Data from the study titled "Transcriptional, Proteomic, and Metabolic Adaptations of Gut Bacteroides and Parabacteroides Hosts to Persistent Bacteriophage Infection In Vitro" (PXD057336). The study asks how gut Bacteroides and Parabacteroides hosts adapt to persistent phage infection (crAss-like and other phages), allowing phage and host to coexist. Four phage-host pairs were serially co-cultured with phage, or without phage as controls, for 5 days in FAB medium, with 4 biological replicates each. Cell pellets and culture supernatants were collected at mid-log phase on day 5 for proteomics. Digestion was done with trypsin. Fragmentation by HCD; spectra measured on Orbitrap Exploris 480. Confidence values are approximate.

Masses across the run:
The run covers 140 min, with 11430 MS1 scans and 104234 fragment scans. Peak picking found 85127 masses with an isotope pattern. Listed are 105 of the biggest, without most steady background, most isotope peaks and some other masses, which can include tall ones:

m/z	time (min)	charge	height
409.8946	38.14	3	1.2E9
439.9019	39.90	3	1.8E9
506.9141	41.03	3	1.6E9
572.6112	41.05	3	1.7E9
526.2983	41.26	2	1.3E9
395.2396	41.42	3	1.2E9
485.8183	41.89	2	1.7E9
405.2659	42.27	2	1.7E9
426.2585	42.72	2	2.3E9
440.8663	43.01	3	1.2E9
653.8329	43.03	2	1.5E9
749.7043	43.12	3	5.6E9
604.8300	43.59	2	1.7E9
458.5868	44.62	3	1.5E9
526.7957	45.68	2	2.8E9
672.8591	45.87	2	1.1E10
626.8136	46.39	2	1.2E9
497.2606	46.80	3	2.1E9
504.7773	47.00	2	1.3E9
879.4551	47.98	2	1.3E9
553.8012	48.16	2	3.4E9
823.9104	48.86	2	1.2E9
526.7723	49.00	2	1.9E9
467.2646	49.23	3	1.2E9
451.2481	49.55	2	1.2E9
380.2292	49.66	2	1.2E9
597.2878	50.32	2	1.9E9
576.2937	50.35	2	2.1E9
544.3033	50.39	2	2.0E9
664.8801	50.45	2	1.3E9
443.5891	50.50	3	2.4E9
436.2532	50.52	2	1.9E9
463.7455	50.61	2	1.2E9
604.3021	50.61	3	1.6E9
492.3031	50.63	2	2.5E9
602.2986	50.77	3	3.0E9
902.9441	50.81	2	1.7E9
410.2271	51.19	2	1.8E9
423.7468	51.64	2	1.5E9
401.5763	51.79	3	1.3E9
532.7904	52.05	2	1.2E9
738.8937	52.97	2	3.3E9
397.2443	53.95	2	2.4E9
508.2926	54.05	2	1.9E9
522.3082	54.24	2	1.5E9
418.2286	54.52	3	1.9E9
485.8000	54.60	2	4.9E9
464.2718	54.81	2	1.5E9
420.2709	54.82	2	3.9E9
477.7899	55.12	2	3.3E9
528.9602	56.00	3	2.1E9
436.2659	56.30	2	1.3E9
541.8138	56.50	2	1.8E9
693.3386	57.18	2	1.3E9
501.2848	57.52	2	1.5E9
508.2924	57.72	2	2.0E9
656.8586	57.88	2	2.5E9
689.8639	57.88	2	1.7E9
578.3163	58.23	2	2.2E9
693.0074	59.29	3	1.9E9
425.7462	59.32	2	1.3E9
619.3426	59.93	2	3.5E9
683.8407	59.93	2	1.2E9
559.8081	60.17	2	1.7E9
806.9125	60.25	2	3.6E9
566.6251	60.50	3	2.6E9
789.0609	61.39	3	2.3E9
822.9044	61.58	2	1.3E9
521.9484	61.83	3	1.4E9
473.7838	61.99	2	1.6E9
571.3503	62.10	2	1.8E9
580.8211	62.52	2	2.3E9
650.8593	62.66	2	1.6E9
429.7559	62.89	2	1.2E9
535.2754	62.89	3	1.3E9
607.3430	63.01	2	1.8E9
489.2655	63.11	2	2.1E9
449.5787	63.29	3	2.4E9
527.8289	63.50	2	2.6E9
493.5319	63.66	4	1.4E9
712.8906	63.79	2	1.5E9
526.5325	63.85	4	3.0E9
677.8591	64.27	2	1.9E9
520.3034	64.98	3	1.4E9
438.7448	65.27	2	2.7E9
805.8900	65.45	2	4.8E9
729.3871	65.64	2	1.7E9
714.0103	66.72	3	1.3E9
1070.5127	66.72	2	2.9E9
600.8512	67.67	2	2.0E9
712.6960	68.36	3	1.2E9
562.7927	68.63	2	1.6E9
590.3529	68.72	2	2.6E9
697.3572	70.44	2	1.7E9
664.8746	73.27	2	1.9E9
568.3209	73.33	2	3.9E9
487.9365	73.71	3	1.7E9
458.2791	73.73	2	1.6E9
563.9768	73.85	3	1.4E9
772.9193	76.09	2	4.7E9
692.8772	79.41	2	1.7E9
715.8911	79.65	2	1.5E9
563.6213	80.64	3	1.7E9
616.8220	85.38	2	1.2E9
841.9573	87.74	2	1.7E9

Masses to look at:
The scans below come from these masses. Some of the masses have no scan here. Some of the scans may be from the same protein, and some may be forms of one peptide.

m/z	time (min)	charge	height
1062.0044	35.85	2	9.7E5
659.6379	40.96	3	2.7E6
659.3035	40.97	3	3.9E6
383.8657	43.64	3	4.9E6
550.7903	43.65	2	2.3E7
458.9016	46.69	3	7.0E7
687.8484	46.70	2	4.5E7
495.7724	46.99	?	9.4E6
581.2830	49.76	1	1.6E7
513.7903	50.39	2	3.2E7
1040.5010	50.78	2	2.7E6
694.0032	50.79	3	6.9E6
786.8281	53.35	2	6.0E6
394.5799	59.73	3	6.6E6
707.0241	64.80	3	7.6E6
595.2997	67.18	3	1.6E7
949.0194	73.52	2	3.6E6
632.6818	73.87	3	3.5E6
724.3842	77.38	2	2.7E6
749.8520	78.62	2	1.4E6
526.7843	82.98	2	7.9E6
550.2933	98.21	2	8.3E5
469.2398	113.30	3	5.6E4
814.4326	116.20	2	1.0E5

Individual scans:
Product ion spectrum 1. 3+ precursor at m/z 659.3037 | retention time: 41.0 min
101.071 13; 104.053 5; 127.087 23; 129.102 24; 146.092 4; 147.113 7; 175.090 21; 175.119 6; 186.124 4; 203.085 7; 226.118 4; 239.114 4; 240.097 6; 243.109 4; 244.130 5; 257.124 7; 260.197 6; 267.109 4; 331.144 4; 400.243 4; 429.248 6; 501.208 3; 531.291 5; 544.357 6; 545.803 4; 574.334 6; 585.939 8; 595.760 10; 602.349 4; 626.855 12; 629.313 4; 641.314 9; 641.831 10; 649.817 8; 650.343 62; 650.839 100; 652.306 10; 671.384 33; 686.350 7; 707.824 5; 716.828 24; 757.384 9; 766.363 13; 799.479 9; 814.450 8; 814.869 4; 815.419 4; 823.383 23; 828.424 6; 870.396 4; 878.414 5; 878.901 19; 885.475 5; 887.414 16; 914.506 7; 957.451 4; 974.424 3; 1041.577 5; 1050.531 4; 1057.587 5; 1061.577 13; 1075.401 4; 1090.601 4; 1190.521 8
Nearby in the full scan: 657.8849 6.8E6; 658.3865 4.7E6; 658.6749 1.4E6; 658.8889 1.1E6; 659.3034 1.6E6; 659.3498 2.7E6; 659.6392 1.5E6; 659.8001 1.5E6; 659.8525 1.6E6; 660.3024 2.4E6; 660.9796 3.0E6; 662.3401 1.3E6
Matched peaks: 147.113 y1 | 1190.521 y10 | 595.760 y10++ | 652.306 y11++ | 716.828 y12++ | 766.363 y13++ | 823.383 y14++ | 887.414 y15++ | 203.085 b2 | 331.144 b3 | 129.102 y1-H2O | 707.824 y12-H2O++ | 814.869 y14-NH3++ | 878.414 y15-H2O++ | 878.901 y15-NH3++ | 175.090 a2 | 101.071 imm Q | 104.053 imm M
Top candidate: AMQNVELSENNGC(cam)RPEK (prob. 90%)
Protein: SDR family oxidoreductase (DWX27_09505, A0A3E4KTC9, Bacteroides intestinalis)
Apparently also in the isolation window: QQFDKPSVVNR, charge 2, m/z 659.35; its peaks: 175.119 y1 | 257.124 b2 | 574.334 y5 | 671.384 y6 | 799.479 y7 | 914.506 y8 | 1061.577 y9

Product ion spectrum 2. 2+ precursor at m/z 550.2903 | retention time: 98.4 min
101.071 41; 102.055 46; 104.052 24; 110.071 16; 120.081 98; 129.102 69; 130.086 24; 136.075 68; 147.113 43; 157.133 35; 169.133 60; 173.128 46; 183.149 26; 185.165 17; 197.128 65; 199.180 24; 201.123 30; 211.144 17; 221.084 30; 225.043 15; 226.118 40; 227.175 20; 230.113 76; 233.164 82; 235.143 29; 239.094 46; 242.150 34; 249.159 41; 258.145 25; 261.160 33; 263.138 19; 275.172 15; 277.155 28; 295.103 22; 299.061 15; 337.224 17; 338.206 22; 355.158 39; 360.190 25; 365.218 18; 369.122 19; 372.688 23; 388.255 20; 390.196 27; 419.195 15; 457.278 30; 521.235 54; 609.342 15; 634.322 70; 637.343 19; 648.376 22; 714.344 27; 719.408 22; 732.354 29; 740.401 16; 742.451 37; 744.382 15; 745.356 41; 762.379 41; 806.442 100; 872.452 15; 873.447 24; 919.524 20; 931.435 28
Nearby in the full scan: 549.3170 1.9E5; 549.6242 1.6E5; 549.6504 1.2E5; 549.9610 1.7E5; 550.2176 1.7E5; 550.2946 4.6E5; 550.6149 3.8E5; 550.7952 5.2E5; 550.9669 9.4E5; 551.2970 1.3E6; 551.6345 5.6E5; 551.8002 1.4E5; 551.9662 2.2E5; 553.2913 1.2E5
Matched peaks: 147.113 y1 | 390.196 y3 | 521.235 y4 | 634.322 y5 | 762.379 y6 | 338.206 b3 | 129.102 y1-H2O | 130.086 y1-NH3 | 258.145 y2-H2O | 745.356 y6-NH3 | 372.688 y6-H2O++ | 197.128 a2 | 101.071 imm Q | 102.055 imm E | 104.052 imm M
Top candidate: (pyro)-QLIQLMNEK (prob. 90%)
Protein: Helix-turn-helix domain-containing protein (GKD58_09290, A0A6I2NAW0, Parabacteroides distasonis)
Apparently also in the isolation window: LYTPQEISAM(ox)ILQK, charge 3, m/z 550.96; its peaks: 275.172 y2 | 277.155 b2 | 388.255 y3 | 648.376 y5 | 719.408 y6 | 732.354 b6 | 806.442 y7 | 919.524 y8

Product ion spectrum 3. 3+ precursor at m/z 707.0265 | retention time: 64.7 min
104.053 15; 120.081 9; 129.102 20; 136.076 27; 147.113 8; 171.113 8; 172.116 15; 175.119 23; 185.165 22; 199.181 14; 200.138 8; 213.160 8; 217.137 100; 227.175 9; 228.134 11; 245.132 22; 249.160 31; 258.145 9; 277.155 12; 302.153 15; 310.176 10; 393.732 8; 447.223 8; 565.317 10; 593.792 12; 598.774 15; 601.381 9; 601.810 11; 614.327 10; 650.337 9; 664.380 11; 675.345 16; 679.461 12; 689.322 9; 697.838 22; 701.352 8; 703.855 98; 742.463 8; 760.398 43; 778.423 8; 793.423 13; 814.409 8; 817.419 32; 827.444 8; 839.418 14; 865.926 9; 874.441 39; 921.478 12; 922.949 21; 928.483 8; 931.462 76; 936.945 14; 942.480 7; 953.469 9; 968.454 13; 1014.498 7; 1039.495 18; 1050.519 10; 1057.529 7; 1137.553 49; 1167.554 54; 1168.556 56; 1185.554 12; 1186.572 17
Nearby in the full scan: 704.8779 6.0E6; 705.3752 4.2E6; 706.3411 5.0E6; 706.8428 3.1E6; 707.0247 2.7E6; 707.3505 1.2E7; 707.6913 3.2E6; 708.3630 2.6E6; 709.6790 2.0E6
Matched peaks: 175.119 y1 | 393.732 y6++ | 601.810 y10++ | 675.345 y11++ | 703.855 y12++ | 760.398 y13++ | 817.419 y14++ | 874.441 y15++ | 931.462 y16++ | 258.145 b3 | 865.926 y15-NH3++ | 922.949 y16-NH3++ | 701.352 prec-NH3+++ | 120.081 imm F
Top candidate: SGINNNLGFTEADRVENIR (prob. 90%)
Protein: Adenylyl-sulfate kinase (cysC, A0A3E4I2L2, Bacteroides intestinalis)
Apparently also in the isolation window: MIGAAETELADYK, charge 2, m/z 706.34; its peaks: 147.113 y1 | 245.132 b2 | 302.153 b3 | 310.176 y2 | 839.418 y7 | 968.454 y8 | 1039.495 y9 | 1167.554 y11

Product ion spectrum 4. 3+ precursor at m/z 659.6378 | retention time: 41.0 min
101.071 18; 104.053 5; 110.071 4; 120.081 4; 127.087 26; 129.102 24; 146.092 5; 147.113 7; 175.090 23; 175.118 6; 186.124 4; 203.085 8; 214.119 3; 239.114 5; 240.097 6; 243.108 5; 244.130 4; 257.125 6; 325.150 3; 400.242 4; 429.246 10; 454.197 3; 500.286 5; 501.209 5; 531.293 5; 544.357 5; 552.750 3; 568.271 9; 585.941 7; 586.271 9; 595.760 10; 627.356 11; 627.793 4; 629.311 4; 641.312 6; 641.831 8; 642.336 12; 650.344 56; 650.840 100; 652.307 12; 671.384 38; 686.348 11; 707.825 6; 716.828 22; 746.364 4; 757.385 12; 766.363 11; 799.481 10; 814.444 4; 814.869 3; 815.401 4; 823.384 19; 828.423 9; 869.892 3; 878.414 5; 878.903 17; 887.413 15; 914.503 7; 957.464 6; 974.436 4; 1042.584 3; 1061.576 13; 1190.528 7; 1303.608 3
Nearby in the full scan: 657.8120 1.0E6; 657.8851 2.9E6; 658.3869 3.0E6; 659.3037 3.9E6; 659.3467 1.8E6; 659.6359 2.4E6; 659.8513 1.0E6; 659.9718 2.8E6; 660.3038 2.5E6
Matched peaks: 147.113 y1 | 746.364 y6 | 1190.528 y10 | 595.760 y10++ | 1303.608 y11 | 652.307 y11++ | 716.828 y12++ | 766.363 y13++ | 823.384 y14++ | 887.413 y15++ | 203.085 b2 | 129.102 y1-H2O | 707.825 y12-H2O++ | 814.869 y14-NH3++ | 878.414 y15-H2O++ | 878.903 y15-NH3++ | 175.090 a2 | 101.071 imm Q | 104.053 imm M
Top candidate: AMQNVELSENNGC(cam)RPEK selected as M+1 (prob. 99%)
Protein: SDR family oxidoreductase (DWX27_09505, A0A3E4KTC9, Bacteroides intestinalis)

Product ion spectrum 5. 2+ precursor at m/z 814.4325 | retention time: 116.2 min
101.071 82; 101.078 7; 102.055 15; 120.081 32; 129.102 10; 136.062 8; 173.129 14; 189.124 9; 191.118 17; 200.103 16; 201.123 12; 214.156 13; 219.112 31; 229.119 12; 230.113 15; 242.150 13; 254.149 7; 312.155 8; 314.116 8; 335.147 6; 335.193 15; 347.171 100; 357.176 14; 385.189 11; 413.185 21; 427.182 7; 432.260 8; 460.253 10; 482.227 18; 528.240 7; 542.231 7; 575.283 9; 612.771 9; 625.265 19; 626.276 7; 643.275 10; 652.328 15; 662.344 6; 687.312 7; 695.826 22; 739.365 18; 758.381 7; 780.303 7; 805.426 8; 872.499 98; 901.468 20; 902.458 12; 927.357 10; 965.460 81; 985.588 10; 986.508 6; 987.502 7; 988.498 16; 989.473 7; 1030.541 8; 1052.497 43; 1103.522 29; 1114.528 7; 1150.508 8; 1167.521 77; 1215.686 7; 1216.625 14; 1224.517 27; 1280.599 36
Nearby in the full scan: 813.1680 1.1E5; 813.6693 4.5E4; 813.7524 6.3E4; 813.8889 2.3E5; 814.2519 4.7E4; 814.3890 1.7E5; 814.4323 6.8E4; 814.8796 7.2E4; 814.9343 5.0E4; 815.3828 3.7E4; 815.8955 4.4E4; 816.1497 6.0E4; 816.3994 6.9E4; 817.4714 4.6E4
Matched peaks: 872.499 y7 | 985.588 y8 | 1215.686 y10 | 314.116 b3 | 413.185 b4 | 542.231 b5 | 643.275 b6 | 625.265 b6-H2O | 385.189 a4 | 805.426 prec-H2O++ | 101.071 imm Q | 102.055 imm E
Top candidate: C(pyrocam)GLVETIPIYQVPR (prob. 40%); or another sequence or form (prob. 60%)
Protein: ATP-grasp domain-containing protein (DW712_11515, A0A414L9G0, Bacteroides intestinalis), if the peptide is right

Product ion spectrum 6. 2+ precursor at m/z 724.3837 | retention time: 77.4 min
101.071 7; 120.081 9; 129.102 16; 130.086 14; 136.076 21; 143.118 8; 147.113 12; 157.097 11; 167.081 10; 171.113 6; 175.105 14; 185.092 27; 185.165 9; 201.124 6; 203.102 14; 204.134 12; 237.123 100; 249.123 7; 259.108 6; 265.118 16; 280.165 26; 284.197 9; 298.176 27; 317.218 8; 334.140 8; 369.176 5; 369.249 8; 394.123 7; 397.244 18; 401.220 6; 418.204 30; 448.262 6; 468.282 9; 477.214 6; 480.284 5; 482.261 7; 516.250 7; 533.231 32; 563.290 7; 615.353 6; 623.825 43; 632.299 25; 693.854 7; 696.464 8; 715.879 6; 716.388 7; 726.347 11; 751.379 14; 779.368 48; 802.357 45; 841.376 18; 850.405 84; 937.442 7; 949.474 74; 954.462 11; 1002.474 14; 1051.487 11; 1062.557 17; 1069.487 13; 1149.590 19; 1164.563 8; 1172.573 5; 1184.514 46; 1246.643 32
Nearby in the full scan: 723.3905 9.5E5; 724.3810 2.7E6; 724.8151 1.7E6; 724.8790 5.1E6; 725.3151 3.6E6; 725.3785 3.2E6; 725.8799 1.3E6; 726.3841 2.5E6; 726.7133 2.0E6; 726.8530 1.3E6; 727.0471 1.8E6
Matched peaks: 147.113 y1 | 751.379 y6 | 937.442 y8 | 1051.487 y9 | 1164.563 y10 | 171.113 b2 | 284.197 b3 | 129.102 y1-H2O | 130.086 y1-NH3 | 143.118 a2 | 136.076 imm Y
Top candidate: IGILNGEPLYAC(cam)K (prob. 90%)
Protein: ATP-grasp domain-containing protein (DW712_11515, A0A414L9G0, Bacteroides intestinalis)
Apparently also in the isolation window: TTPSIVAFVDGGER, charge 2, m/z 724.87; its peaks: 203.102 b2 | 418.204 y4 | 533.231 y5 | 632.299 y6 | 779.368 y7 | 850.405 y8 | 949.474 y9 | 1062.557 y10 | 1149.590 y11 | 1246.643 y12

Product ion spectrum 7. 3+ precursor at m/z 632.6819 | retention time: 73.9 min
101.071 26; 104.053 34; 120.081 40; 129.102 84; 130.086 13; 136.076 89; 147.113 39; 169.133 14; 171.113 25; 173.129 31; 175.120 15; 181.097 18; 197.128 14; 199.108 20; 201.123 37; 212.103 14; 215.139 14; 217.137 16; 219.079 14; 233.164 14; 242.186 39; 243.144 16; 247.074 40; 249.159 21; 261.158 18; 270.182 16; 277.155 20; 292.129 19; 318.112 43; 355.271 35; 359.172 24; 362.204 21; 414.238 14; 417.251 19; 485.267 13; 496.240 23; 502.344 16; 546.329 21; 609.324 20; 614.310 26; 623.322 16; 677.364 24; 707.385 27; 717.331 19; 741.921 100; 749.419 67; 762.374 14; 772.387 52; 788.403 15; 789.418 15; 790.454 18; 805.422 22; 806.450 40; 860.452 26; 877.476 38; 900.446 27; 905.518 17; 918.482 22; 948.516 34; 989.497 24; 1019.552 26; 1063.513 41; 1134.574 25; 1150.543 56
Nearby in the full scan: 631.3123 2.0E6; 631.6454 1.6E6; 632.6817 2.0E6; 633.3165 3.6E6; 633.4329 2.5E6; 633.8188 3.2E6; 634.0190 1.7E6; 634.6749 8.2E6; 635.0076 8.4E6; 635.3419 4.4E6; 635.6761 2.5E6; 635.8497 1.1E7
Matched peaks: 147.113 y1 | 362.204 y3 | 546.329 y5 | 677.364 y6 | 805.422 y7 | 741.921 y13++ | 129.102 y1-H2O | 130.086 y1-NH3 | 788.403 y7-NH3 | 948.516 prec++ | 101.071 imm Q | 104.053 imm M
Top candidate: GGTPTPPKEILQMAISQK (prob. 90%)
Protein: Pyruvate formate-lyase-activating enzyme (pflA, A0AAQ0LQ68, Bacteroides intestinalis)
Apparently also in the isolation window: ISYQYIFSDK, charge 2, m/z 632.32; its peaks: 201.123 b2 | 496.240 y4 | 609.324 y5 | 772.387 y6 | 900.446 y7 | 1063.513 y8 | 1150.543 y9

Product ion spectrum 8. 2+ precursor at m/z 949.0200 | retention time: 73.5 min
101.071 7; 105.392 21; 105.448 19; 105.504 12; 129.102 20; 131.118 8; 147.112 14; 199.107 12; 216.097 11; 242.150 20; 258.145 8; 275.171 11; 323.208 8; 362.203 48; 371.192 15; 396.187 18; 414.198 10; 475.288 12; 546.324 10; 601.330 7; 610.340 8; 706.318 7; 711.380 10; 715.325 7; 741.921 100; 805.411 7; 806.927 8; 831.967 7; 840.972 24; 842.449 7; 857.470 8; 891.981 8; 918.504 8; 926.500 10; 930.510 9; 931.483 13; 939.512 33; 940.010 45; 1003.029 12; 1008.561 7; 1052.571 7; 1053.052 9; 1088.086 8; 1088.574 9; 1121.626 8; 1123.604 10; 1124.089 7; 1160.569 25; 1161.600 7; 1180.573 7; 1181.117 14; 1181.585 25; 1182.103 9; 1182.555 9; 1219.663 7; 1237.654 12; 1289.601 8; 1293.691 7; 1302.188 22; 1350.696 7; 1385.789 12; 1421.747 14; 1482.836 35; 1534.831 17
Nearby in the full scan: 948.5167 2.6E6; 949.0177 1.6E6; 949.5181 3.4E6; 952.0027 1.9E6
Matched peaks: 147.112 y1 | 275.171 y2 | 362.203 y3 | 475.288 y4 | 546.324 y5 | 918.504 y8 | 1385.789 y12 | 1482.836 y13 | 741.921 y13++ | 840.972 y15++ | 216.097 b3 | 414.198 b5 | 1219.663 b12 | 610.340 b12++ | 1350.696 b13 | 1421.747 b14 | 711.380 b14++ | 1534.831 b15 | 129.102 y1-H2O | 258.145 y2-NH3 | 831.967 y15-H2O++ | 396.187 b5-H2O | 601.330 b12-H2O++ | 939.512 prec-H2O++ | 940.010 prec-NH3++ | 199.107 TP internal | 242.150 LQ internal | 323.208 PPK internal | 101.071 imm Q
Top candidate: GGTPTPPKEILQMAISQK selected as M+1 (prob. 99%)
Protein: Pyruvate formate-lyase-activating enzyme (pflA, A0AAQ0LQ68, Bacteroides intestinalis)

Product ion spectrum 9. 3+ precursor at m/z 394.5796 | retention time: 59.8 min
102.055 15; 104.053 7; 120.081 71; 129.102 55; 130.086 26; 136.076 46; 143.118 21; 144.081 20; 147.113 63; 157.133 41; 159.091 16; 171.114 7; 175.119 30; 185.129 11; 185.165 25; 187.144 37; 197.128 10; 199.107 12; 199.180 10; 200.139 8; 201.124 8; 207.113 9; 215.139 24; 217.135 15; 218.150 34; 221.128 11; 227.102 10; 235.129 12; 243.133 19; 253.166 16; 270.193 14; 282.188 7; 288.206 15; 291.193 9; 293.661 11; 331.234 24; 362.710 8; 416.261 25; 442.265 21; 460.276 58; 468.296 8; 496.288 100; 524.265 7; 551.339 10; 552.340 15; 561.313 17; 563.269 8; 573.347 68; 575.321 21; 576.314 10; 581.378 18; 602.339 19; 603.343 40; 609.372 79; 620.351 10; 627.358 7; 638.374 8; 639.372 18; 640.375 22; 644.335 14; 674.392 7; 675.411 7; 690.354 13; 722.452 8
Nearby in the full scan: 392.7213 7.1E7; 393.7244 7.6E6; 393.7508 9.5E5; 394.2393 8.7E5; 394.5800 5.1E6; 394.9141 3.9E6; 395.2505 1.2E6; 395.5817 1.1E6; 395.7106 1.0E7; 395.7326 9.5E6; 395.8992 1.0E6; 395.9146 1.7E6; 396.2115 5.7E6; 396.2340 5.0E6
Matched peaks: 147.113 y1 | 218.150 y2 | 331.234 y3 | 460.276 y4 | 270.193 b2 | 496.288 b4 | 609.372 b5 | 722.452 b6 | 129.102 y1-H2O | 130.086 y1-NH3 | 200.139 y2-H2O | 201.124 y2-NH3 | 442.265 y4-H2O | 253.166 b2-NH3 | 175.119 b3-H2O++ | 468.296 a4 | 581.378 a5 | 102.055 imm E
Top candidate: IRPEIIELAK (prob. 99%)
Protein: DUF3810 domain-containing protein (EAJ06_08630, A0A4Q5HEL8, Bacteroides intestinalis)

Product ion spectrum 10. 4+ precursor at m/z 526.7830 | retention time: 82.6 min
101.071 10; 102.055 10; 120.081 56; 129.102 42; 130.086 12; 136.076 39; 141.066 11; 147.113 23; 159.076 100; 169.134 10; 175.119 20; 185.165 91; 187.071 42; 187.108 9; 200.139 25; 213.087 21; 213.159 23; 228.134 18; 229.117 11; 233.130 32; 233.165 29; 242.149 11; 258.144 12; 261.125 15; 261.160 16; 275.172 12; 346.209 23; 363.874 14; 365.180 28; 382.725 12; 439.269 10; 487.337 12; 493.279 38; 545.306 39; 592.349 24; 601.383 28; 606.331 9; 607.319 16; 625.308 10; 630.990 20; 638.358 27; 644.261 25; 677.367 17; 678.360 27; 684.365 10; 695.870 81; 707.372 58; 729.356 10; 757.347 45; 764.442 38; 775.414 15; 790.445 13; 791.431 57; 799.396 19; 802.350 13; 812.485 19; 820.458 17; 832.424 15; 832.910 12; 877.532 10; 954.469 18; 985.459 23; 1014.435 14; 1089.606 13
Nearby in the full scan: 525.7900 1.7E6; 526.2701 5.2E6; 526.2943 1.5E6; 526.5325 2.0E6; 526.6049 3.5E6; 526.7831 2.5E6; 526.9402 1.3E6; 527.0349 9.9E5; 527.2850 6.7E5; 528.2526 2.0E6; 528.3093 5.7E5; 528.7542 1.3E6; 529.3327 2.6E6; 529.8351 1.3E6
Matched peaks: -
Top candidate: not identified
Several fragments fit a peptide of similar m/z: DADGREILDVFAQK, charge 3, m/z 526.27; its peaks: 147.113 y1 | 187.071 b2 | 275.172 y2 | 346.209 y3 | 493.279 y4 | 592.349 y5 | 644.261 b6 | 707.372 y6 | 757.347 b7 | 820.458 y7 | 985.459 b9

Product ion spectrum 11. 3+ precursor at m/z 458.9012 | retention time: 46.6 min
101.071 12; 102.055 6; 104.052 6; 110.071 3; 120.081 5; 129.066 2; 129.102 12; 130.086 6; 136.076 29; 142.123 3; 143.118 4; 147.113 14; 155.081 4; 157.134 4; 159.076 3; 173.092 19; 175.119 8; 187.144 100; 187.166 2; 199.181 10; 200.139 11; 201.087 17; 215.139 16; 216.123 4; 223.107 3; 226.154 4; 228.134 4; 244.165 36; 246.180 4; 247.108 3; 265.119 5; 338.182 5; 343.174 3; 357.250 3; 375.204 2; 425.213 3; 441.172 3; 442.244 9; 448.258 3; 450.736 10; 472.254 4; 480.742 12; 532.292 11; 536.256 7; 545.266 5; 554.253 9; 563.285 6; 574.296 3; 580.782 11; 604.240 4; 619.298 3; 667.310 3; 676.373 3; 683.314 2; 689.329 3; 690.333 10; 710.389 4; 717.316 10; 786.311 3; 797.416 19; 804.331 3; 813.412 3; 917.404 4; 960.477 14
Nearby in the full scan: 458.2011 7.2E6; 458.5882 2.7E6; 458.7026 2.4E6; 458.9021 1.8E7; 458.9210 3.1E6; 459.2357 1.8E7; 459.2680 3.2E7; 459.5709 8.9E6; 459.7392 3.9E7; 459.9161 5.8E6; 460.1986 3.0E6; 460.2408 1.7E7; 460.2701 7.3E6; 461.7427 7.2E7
Matched peaks: 147.113 y1 | 244.165 y2 | 357.250 y3 | 710.389 y6 | 797.416 y7 | 960.477 y8 | 480.742 y8++ | 545.266 y9++ | 580.782 y10++ | 215.139 b2 | 129.102 y1-H2O | 130.086 y1-NH3 | 226.154 y2-H2O | 536.256 y9-H2O++ | 187.144 a2 | 173.092 AE-CO internal | 201.087 AE internal | 338.182 SHI internal | 441.172 SESH internal | 102.055 imm E | 110.071 imm H | 136.076 imm Y
Top candidate: TLAEYSESHIPK (prob. 99%)
Protein: Rhodanese-like domain-containing protein (DW712_09520, A0A414LDH7, Bacteroides intestinalis)

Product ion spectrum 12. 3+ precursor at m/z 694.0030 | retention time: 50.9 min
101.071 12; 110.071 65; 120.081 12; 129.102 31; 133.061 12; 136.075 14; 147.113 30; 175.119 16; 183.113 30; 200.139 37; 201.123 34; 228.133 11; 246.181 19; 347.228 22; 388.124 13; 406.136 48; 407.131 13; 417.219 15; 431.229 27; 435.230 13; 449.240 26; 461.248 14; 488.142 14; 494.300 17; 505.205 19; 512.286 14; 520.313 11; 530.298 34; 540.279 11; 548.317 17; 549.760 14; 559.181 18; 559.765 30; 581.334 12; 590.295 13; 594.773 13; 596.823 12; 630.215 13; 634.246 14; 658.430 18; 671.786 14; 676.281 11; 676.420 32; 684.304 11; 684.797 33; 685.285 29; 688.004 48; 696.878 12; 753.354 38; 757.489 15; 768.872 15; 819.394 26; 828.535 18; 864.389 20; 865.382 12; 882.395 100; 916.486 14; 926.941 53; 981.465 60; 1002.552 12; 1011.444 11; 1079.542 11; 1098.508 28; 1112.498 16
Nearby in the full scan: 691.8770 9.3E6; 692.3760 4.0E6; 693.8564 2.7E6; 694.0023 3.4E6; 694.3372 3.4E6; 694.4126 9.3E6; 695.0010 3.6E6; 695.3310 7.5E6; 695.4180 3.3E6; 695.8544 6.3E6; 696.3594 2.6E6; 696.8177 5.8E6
Matched peaks: 147.113 y1 | 183.113 y3++ | 1098.508 y9 | 549.760 y9++ | 768.872 y13++ | 819.394 y14++ | 926.941 y16++ | 228.133 b2 | 1079.542 b10 | 540.279 b10++ | 129.102 y1-H2O | 201.123 y2-NH3 | 435.230 y4-NH3 | 101.071 a1 | 200.139 a2 | 688.004 prec-H2O+++ | 110.071 imm H | 120.081 imm F | 136.075 imm Y
Top candidate: QVSQTTLSHPQYEESFAK (prob. 90%)
Protein: SDR family oxidoreductase (DWX27_09505, A0A3E4KTC9, Bacteroides intestinalis)

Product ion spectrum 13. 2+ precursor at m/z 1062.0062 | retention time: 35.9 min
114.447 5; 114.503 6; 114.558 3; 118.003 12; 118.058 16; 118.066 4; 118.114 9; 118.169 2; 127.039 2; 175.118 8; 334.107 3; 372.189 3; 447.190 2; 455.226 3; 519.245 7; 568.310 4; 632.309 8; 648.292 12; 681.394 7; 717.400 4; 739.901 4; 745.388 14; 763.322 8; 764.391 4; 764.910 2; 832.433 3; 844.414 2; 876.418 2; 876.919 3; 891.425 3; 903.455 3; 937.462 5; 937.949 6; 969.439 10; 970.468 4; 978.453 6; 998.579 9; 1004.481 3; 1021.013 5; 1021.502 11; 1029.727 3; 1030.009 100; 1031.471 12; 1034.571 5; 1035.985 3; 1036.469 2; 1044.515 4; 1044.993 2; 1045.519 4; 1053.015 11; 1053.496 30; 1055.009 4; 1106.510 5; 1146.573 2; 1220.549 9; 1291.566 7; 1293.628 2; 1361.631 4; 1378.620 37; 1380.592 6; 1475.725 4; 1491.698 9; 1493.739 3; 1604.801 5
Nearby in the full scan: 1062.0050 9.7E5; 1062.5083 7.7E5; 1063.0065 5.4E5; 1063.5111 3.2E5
Matched peaks: -
Top candidate: unknown

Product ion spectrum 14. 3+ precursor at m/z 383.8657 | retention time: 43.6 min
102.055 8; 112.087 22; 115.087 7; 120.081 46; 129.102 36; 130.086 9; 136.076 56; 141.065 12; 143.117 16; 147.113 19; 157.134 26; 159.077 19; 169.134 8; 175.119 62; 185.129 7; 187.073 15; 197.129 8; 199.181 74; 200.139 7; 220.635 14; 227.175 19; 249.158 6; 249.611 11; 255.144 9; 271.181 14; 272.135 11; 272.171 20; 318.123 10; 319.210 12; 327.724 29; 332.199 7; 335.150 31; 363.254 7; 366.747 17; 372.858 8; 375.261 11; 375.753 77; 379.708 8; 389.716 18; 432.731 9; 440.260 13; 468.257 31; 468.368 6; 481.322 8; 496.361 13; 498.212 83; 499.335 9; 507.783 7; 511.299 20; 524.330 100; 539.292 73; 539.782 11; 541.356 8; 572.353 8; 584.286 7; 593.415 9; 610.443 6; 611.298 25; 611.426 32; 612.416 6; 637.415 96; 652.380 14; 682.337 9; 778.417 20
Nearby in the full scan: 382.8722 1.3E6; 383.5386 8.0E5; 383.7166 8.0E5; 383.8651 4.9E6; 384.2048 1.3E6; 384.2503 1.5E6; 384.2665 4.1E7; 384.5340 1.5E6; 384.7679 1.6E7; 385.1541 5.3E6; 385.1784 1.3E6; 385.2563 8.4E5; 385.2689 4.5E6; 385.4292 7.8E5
Matched peaks: 175.119 y1 | 335.150 y2 | 498.212 y3 | 249.611 y3++ | 611.298 y4 | 682.337 y5 | 272.135 b2 | 468.257 b4 | 539.292 b5 | 652.380 b6 | 318.123 y2-NH3 | 440.260 a4 | 511.299 a5 | 112.087 imm R-NH3 | 136.076 imm Y
Top candidate: DRPVALYC(cam)R (prob. 99%)
Protein: Rhodanese-like domain-containing protein (DW712_09520, A0A414LDH7, Bacteroides intestinalis)

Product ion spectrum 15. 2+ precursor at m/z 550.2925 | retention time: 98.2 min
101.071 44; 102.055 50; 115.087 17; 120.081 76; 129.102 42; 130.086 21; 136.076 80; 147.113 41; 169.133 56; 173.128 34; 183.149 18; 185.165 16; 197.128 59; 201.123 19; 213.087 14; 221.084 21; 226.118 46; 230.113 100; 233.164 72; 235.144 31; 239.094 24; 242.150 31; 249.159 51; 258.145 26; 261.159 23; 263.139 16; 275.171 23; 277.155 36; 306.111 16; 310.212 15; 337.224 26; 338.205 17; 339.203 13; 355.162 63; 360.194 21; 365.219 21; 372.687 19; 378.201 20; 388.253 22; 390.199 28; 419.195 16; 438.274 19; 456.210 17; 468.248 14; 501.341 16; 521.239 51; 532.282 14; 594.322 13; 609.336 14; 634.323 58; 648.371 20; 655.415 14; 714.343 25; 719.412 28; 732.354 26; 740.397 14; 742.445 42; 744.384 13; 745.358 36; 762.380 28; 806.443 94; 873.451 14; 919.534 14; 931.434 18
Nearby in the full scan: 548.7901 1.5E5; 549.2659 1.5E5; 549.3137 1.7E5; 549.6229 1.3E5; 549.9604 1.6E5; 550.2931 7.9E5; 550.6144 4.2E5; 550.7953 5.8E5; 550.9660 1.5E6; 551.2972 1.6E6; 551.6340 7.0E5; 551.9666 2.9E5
Same precursor as scan 2 and at about the same time. Shared peaks include that scan's b3, y1, y3, y4, y5 and y6.
Matched peaks: 147.113 y1 | 390.199 y3 | 521.239 y4 | 634.323 y5 | 762.380 y6 | 338.205 b3 | 129.102 y1-H2O | 130.086 y1-NH3 | 258.145 y2-H2O | 745.358 y6-NH3 | 372.687 y6-H2O++ | 197.128 a2 | 310.212 a3 | 101.071 imm Q | 102.055 imm E
Top candidate: (pyro)-QLIQLMNEK (prob. 99%)
Protein: Helix-turn-helix domain-containing protein (GKD58_09290, A0A6I2NAW0, Parabacteroides distasonis)
Apparently also in the isolation window: LYTPQEISAM(ox)ILQK, charge 3, m/z 550.96; its peaks: 275.171 y2 | 277.155 b2 | 378.201 b3 | 388.253 y3 | 501.341 y4 | 648.371 y5 | 719.412 y6 | 732.354 b6 | 806.443 y7 | 919.534 y8

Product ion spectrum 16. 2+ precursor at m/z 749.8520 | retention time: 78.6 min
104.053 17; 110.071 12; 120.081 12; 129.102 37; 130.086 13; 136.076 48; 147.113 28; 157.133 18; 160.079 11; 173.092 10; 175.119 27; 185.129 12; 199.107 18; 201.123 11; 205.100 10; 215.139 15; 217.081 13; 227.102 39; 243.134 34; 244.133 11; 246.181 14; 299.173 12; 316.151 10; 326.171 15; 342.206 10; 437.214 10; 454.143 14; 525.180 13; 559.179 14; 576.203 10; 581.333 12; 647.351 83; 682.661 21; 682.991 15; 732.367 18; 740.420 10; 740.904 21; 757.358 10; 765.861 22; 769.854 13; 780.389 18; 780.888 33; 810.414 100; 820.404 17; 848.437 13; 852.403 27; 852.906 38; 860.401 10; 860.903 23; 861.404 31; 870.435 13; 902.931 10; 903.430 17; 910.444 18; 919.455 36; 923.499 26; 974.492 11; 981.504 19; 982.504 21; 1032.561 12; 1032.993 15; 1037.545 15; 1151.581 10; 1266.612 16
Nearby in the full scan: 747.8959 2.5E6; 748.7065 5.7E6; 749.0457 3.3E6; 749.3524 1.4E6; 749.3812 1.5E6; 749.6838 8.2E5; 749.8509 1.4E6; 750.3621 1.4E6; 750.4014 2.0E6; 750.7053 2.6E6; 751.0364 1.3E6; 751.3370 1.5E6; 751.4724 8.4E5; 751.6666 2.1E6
Matched peaks: 175.119 y1 | 437.214 y3 | 647.351 y5 | 810.414 y6 | 923.499 y7 | 1037.545 y8 | 1151.581 y9 | 1266.612 y10 | 576.203 b5 | 559.179 b5-NH3 | 205.100 a2 | 104.053 imm M | 120.081 imm F | 136.076 imm Y
Top candidate: MTDNNIYPIFDR (prob. 99%)
Protein: Adenylyl-sulfate kinase (cysC, A0A3E4I2L2, Bacteroides intestinalis)

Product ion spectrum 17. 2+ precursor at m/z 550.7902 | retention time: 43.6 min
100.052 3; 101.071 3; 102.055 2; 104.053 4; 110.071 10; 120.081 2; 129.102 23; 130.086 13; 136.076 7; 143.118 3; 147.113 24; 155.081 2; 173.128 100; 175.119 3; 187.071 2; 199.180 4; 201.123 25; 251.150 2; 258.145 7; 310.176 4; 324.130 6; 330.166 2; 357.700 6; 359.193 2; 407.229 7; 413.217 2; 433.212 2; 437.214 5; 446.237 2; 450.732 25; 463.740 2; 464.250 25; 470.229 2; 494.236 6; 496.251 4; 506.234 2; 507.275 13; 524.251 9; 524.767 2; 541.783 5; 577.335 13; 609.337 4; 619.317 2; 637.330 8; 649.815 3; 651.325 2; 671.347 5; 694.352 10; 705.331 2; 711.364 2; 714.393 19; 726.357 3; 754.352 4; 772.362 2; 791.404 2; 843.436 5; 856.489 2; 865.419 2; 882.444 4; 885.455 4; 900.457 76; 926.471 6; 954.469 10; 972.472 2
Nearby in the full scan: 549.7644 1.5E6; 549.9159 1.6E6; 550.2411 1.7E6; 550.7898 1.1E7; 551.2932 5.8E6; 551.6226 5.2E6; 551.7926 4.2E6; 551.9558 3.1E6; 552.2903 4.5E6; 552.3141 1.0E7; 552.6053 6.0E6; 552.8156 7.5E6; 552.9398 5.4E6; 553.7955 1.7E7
Matched peaks: 147.113 y1 | 310.176 y2 | 407.229 y3 | 464.250 y4 | 577.335 y5 | 714.393 y6 | 357.700 y6++ | 843.436 y7 | 900.457 y8 | 450.732 y8++ | 507.275 y9++ | 201.123 b2 | 258.145 b3 | 524.251 b5 | 637.330 b6 | 694.352 b7 | 791.404 b8 | 954.469 b9 | 129.102 y1-H2O | 130.086 y1-NH3 | 446.237 y4-H2O | 413.217 y7-H2O++ | 882.444 y8-H2O | 506.234 b5-H2O | 619.317 b6-H2O | 173.128 a2 | 496.251 a5 | 609.337 a6 | 926.471 a9 | 541.783 prec-H2O++ | 155.081 GP internal | 187.071 GE internal | 251.150 HL internal | 324.130 GEH internal | 437.214 LGEH internal | 102.055 imm E | 110.071 imm H | 136.076 imm Y
Top candidate: SLGEHLGPYK (prob. 99%)
Protein: Pyruvate formate-lyase-activating enzyme (pflA, A0AAQ0LQ68, Bacteroides intestinalis)

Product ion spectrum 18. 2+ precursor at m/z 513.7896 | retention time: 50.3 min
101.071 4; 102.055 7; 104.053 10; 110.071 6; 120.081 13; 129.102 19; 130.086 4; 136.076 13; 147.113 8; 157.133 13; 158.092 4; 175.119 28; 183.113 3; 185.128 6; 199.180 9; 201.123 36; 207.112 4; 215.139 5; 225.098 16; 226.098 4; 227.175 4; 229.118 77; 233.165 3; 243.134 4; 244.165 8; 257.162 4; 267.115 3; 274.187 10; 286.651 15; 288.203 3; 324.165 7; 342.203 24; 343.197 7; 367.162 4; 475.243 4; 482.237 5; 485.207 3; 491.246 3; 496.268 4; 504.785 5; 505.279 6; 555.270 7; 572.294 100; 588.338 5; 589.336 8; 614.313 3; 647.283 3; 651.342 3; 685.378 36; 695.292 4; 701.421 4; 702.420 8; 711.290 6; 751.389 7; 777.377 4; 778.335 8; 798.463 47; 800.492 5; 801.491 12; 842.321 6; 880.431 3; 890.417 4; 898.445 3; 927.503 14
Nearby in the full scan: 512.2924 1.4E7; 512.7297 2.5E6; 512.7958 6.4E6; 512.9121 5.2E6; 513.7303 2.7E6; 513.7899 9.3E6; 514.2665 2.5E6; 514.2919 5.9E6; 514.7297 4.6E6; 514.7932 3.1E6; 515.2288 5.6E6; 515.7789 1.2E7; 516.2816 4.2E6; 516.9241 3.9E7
Matched peaks: 175.119 y1 | 475.243 y3 | 572.294 y4 | 286.651 y4++ | 685.378 y5 | 798.463 y6 | 927.503 y7 | 229.118 b2 | 342.203 b3 | 158.092 y1-NH3 | 555.270 y4-NH3 | 201.123 a2 | 504.785 prec-H2O++ | 505.279 prec-NH3++ | 199.180 IL-CO internal | 215.139 EI-CO internal | 227.175 IL internal | 243.134 EI internal | 102.055 imm E | 110.071 imm H | 136.076 imm Y
Top candidate: VEILPYHR (prob. 99%)
Protein: Pyruvate formate-lyase-activating enzyme (pflA, A0AAQ0LQ68, Bacteroides intestinalis)

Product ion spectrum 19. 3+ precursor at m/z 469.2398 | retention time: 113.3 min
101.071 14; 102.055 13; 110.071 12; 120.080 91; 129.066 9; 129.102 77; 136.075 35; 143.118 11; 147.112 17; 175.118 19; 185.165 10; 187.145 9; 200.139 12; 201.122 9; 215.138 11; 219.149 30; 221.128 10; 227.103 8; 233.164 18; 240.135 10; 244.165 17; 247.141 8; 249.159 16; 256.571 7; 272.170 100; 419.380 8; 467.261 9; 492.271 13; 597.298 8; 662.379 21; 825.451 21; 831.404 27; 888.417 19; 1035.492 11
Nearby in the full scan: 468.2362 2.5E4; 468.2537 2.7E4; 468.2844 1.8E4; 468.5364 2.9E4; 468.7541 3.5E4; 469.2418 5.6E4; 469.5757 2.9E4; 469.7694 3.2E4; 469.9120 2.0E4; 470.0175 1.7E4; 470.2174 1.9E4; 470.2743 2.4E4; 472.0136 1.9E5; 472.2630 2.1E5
Matched peaks: -
Top candidate: no peptide assigned

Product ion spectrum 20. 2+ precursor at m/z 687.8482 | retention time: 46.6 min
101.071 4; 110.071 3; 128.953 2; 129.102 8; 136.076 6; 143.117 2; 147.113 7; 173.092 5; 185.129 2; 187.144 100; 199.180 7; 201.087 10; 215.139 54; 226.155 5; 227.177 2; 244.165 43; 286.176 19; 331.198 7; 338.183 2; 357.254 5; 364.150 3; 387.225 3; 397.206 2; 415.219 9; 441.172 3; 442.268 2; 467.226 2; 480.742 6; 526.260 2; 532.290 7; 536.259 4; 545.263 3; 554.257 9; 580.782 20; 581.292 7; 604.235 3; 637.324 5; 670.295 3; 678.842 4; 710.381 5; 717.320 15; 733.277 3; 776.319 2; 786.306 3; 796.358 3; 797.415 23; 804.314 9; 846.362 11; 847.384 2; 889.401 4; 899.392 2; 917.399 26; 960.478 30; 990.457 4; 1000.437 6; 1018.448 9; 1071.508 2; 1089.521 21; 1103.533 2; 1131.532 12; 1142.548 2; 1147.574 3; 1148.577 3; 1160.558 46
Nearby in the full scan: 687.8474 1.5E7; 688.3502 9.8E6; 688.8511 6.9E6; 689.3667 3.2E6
Same neutral mass as scan 11, at another charge and at about the same time. Shared peaks include that scan's y1, y2, y6, y7, y8, y8++, y9++ and y10++.
Matched peaks: 147.113 y1 | 244.165 y2 | 710.381 y6 | 797.415 y7 | 960.478 y8 | 480.742 y8++ | 1089.521 y9 | 545.263 y9++ | 1160.558 y10 | 580.782 y10++ | 637.324 y11++ | 215.139 b2 | 286.176 b3 | 415.219 b4 | 1018.448 b9 | 1131.532 b10 | 129.102 y1-H2O | 226.155 y2-H2O | 1071.508 y9-H2O | 536.259 y9-H2O++ | 1142.548 y10-H2O | 397.206 b4-H2O | 1000.437 b9-H2O | 187.144 a2 | 387.225 a4 | 990.457 a9 | 1103.533 a10 | 678.842 prec-H2O++ | 173.092 AE-CO internal | 185.129 LA internal | 201.087 AE internal | 338.183 SHI internal | 364.150 AEY internal | 441.172 SESH internal | 467.226 ESHI internal | 110.071 imm H | 136.076 imm Y
Top candidate: TLAEYSESHIPK (prob. 99%)
Protein: Rhodanese-like domain-containing protein (DW712_09520, A0A414LDH7, Bacteroides intestinalis)

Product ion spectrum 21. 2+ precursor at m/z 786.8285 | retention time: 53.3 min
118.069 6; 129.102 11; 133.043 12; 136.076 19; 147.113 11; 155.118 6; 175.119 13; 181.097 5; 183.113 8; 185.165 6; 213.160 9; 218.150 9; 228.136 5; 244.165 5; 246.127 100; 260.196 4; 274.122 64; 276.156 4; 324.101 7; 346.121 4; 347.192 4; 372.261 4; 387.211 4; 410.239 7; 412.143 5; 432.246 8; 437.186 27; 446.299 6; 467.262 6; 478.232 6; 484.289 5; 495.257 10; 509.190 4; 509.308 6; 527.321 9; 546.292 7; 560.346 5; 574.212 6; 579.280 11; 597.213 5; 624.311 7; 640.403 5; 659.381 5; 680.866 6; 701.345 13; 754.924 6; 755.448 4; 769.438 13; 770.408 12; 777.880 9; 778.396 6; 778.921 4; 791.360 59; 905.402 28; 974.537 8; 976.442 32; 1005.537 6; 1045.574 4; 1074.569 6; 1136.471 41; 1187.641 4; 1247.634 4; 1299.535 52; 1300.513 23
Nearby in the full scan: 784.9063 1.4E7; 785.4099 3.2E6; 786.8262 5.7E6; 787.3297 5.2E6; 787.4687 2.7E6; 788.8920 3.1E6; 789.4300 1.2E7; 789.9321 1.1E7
Matched peaks: 147.113 y1 | 218.150 y2 | 347.192 y3 | 478.232 y4 | 579.280 y5 | 791.360 y7 | 905.402 y8 | 976.442 y9 | 1136.471 y10 | 1299.535 y11 | 274.122 b2 | 437.186 b3 | 597.213 b4 | 129.102 y1-H2O | 133.043 a1 | 246.127 a2 | 324.101 YC(cam) internal | 346.121 C(cam)AN internal | 136.076 imm Y
Top candidate: C(cam)LYC(cam)ANPDTMEAK (prob. 99%)
Protein: Pyruvate formate-lyase-activating enzyme (pflA, A0AAQ0LQ68, Bacteroides intestinalis)

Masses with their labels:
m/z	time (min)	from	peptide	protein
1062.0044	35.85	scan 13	not assigned	-
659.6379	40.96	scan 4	AMQNVELSENNGC(cam)RPEK selected as M+1	SDR family oxidoreductase (A0A3E4KTC9)
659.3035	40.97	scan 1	AMQNVELSENNGC(cam)RPEK	SDR family oxidoreductase (A0A3E4KTC9)
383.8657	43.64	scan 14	DRPVALYC(cam)R	Rhodanese-like domain-containing protein (A0A414LDH7)
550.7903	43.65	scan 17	SLGEHLGPYK	pflA
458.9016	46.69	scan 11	TLAEYSESHIPK	Rhodanese-like domain-containing protein (A0A414LDH7)
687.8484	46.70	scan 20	TLAEYSESHIPK	Rhodanese-like domain-containing protein (A0A414LDH7)
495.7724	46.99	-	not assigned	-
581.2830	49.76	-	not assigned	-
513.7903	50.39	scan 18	VEILPYHR	pflA
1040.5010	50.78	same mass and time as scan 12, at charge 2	QVSQTTLSHPQYEESFAK	SDR family oxidoreductase (A0A3E4KTC9)
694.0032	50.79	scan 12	QVSQTTLSHPQYEESFAK	SDR family oxidoreductase (A0A3E4KTC9)
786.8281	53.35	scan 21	C(cam)LYC(cam)ANPDTMEAK	pflA
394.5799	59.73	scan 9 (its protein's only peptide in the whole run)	IRPEIIELAK	DUF3810 domain-containing protein (A0A4Q5HEL8) (rests on one peptide)
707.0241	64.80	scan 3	SGINNNLGFTEADRVENIR	cysC
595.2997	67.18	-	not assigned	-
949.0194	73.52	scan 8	GGTPTPPKEILQMAISQK selected as M+1	pflA
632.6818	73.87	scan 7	GGTPTPPKEILQMAISQK	pflA
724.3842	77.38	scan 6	IGILNGEPLYAC(cam)K	ATP-grasp domain-containing protein (A0A414L9G0)
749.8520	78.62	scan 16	MTDNNIYPIFDR	cysC
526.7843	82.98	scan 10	not assigned	-
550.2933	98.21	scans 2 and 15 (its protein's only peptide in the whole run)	(pyro)-QLIQLMNEK	Helix-turn-helix domain-containing protein (A0A6I2NAW0) (rests on one peptide)
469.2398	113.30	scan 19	not assigned	-
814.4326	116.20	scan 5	C(pyrocam)GLVETIPIYQVPR (only a guess)	ATP-grasp domain-containing protein (A0A414L9G0), if the peptide is right

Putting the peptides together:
- Scans 1, 4 and 12: 2 peptides of SDR family oxidoreductase (DWX27_09505, A0A3E4KTC9, Bacteroides intestinalis). These scans cover residues 185-219 of its 267 residues.
- Scans 3 and 16: 2 peptides of Adenylyl-sulfate kinase (cysC, A0A3E4I2L2, Bacteroides intestinalis). These scans cover residues 2-13 and 69-87 of its 202 residues.
- Scans 7, 8, 17, 18 and 21: 4 peptides of Pyruvate formate-lyase-activating enzyme (pflA, A0AAQ0LQ68, Bacteroides intestinalis). These scans cover residues 31-61, 177-186 and 191-198 of its 241 residues.
- Scans 11, 14 and 20: 2 peptides of Rhodanese-like domain-containing protein (DW712_09520, A0A414LDH7, Bacteroides intestinalis). These scans cover residues 50-61 and 83-91 of its 129 residues.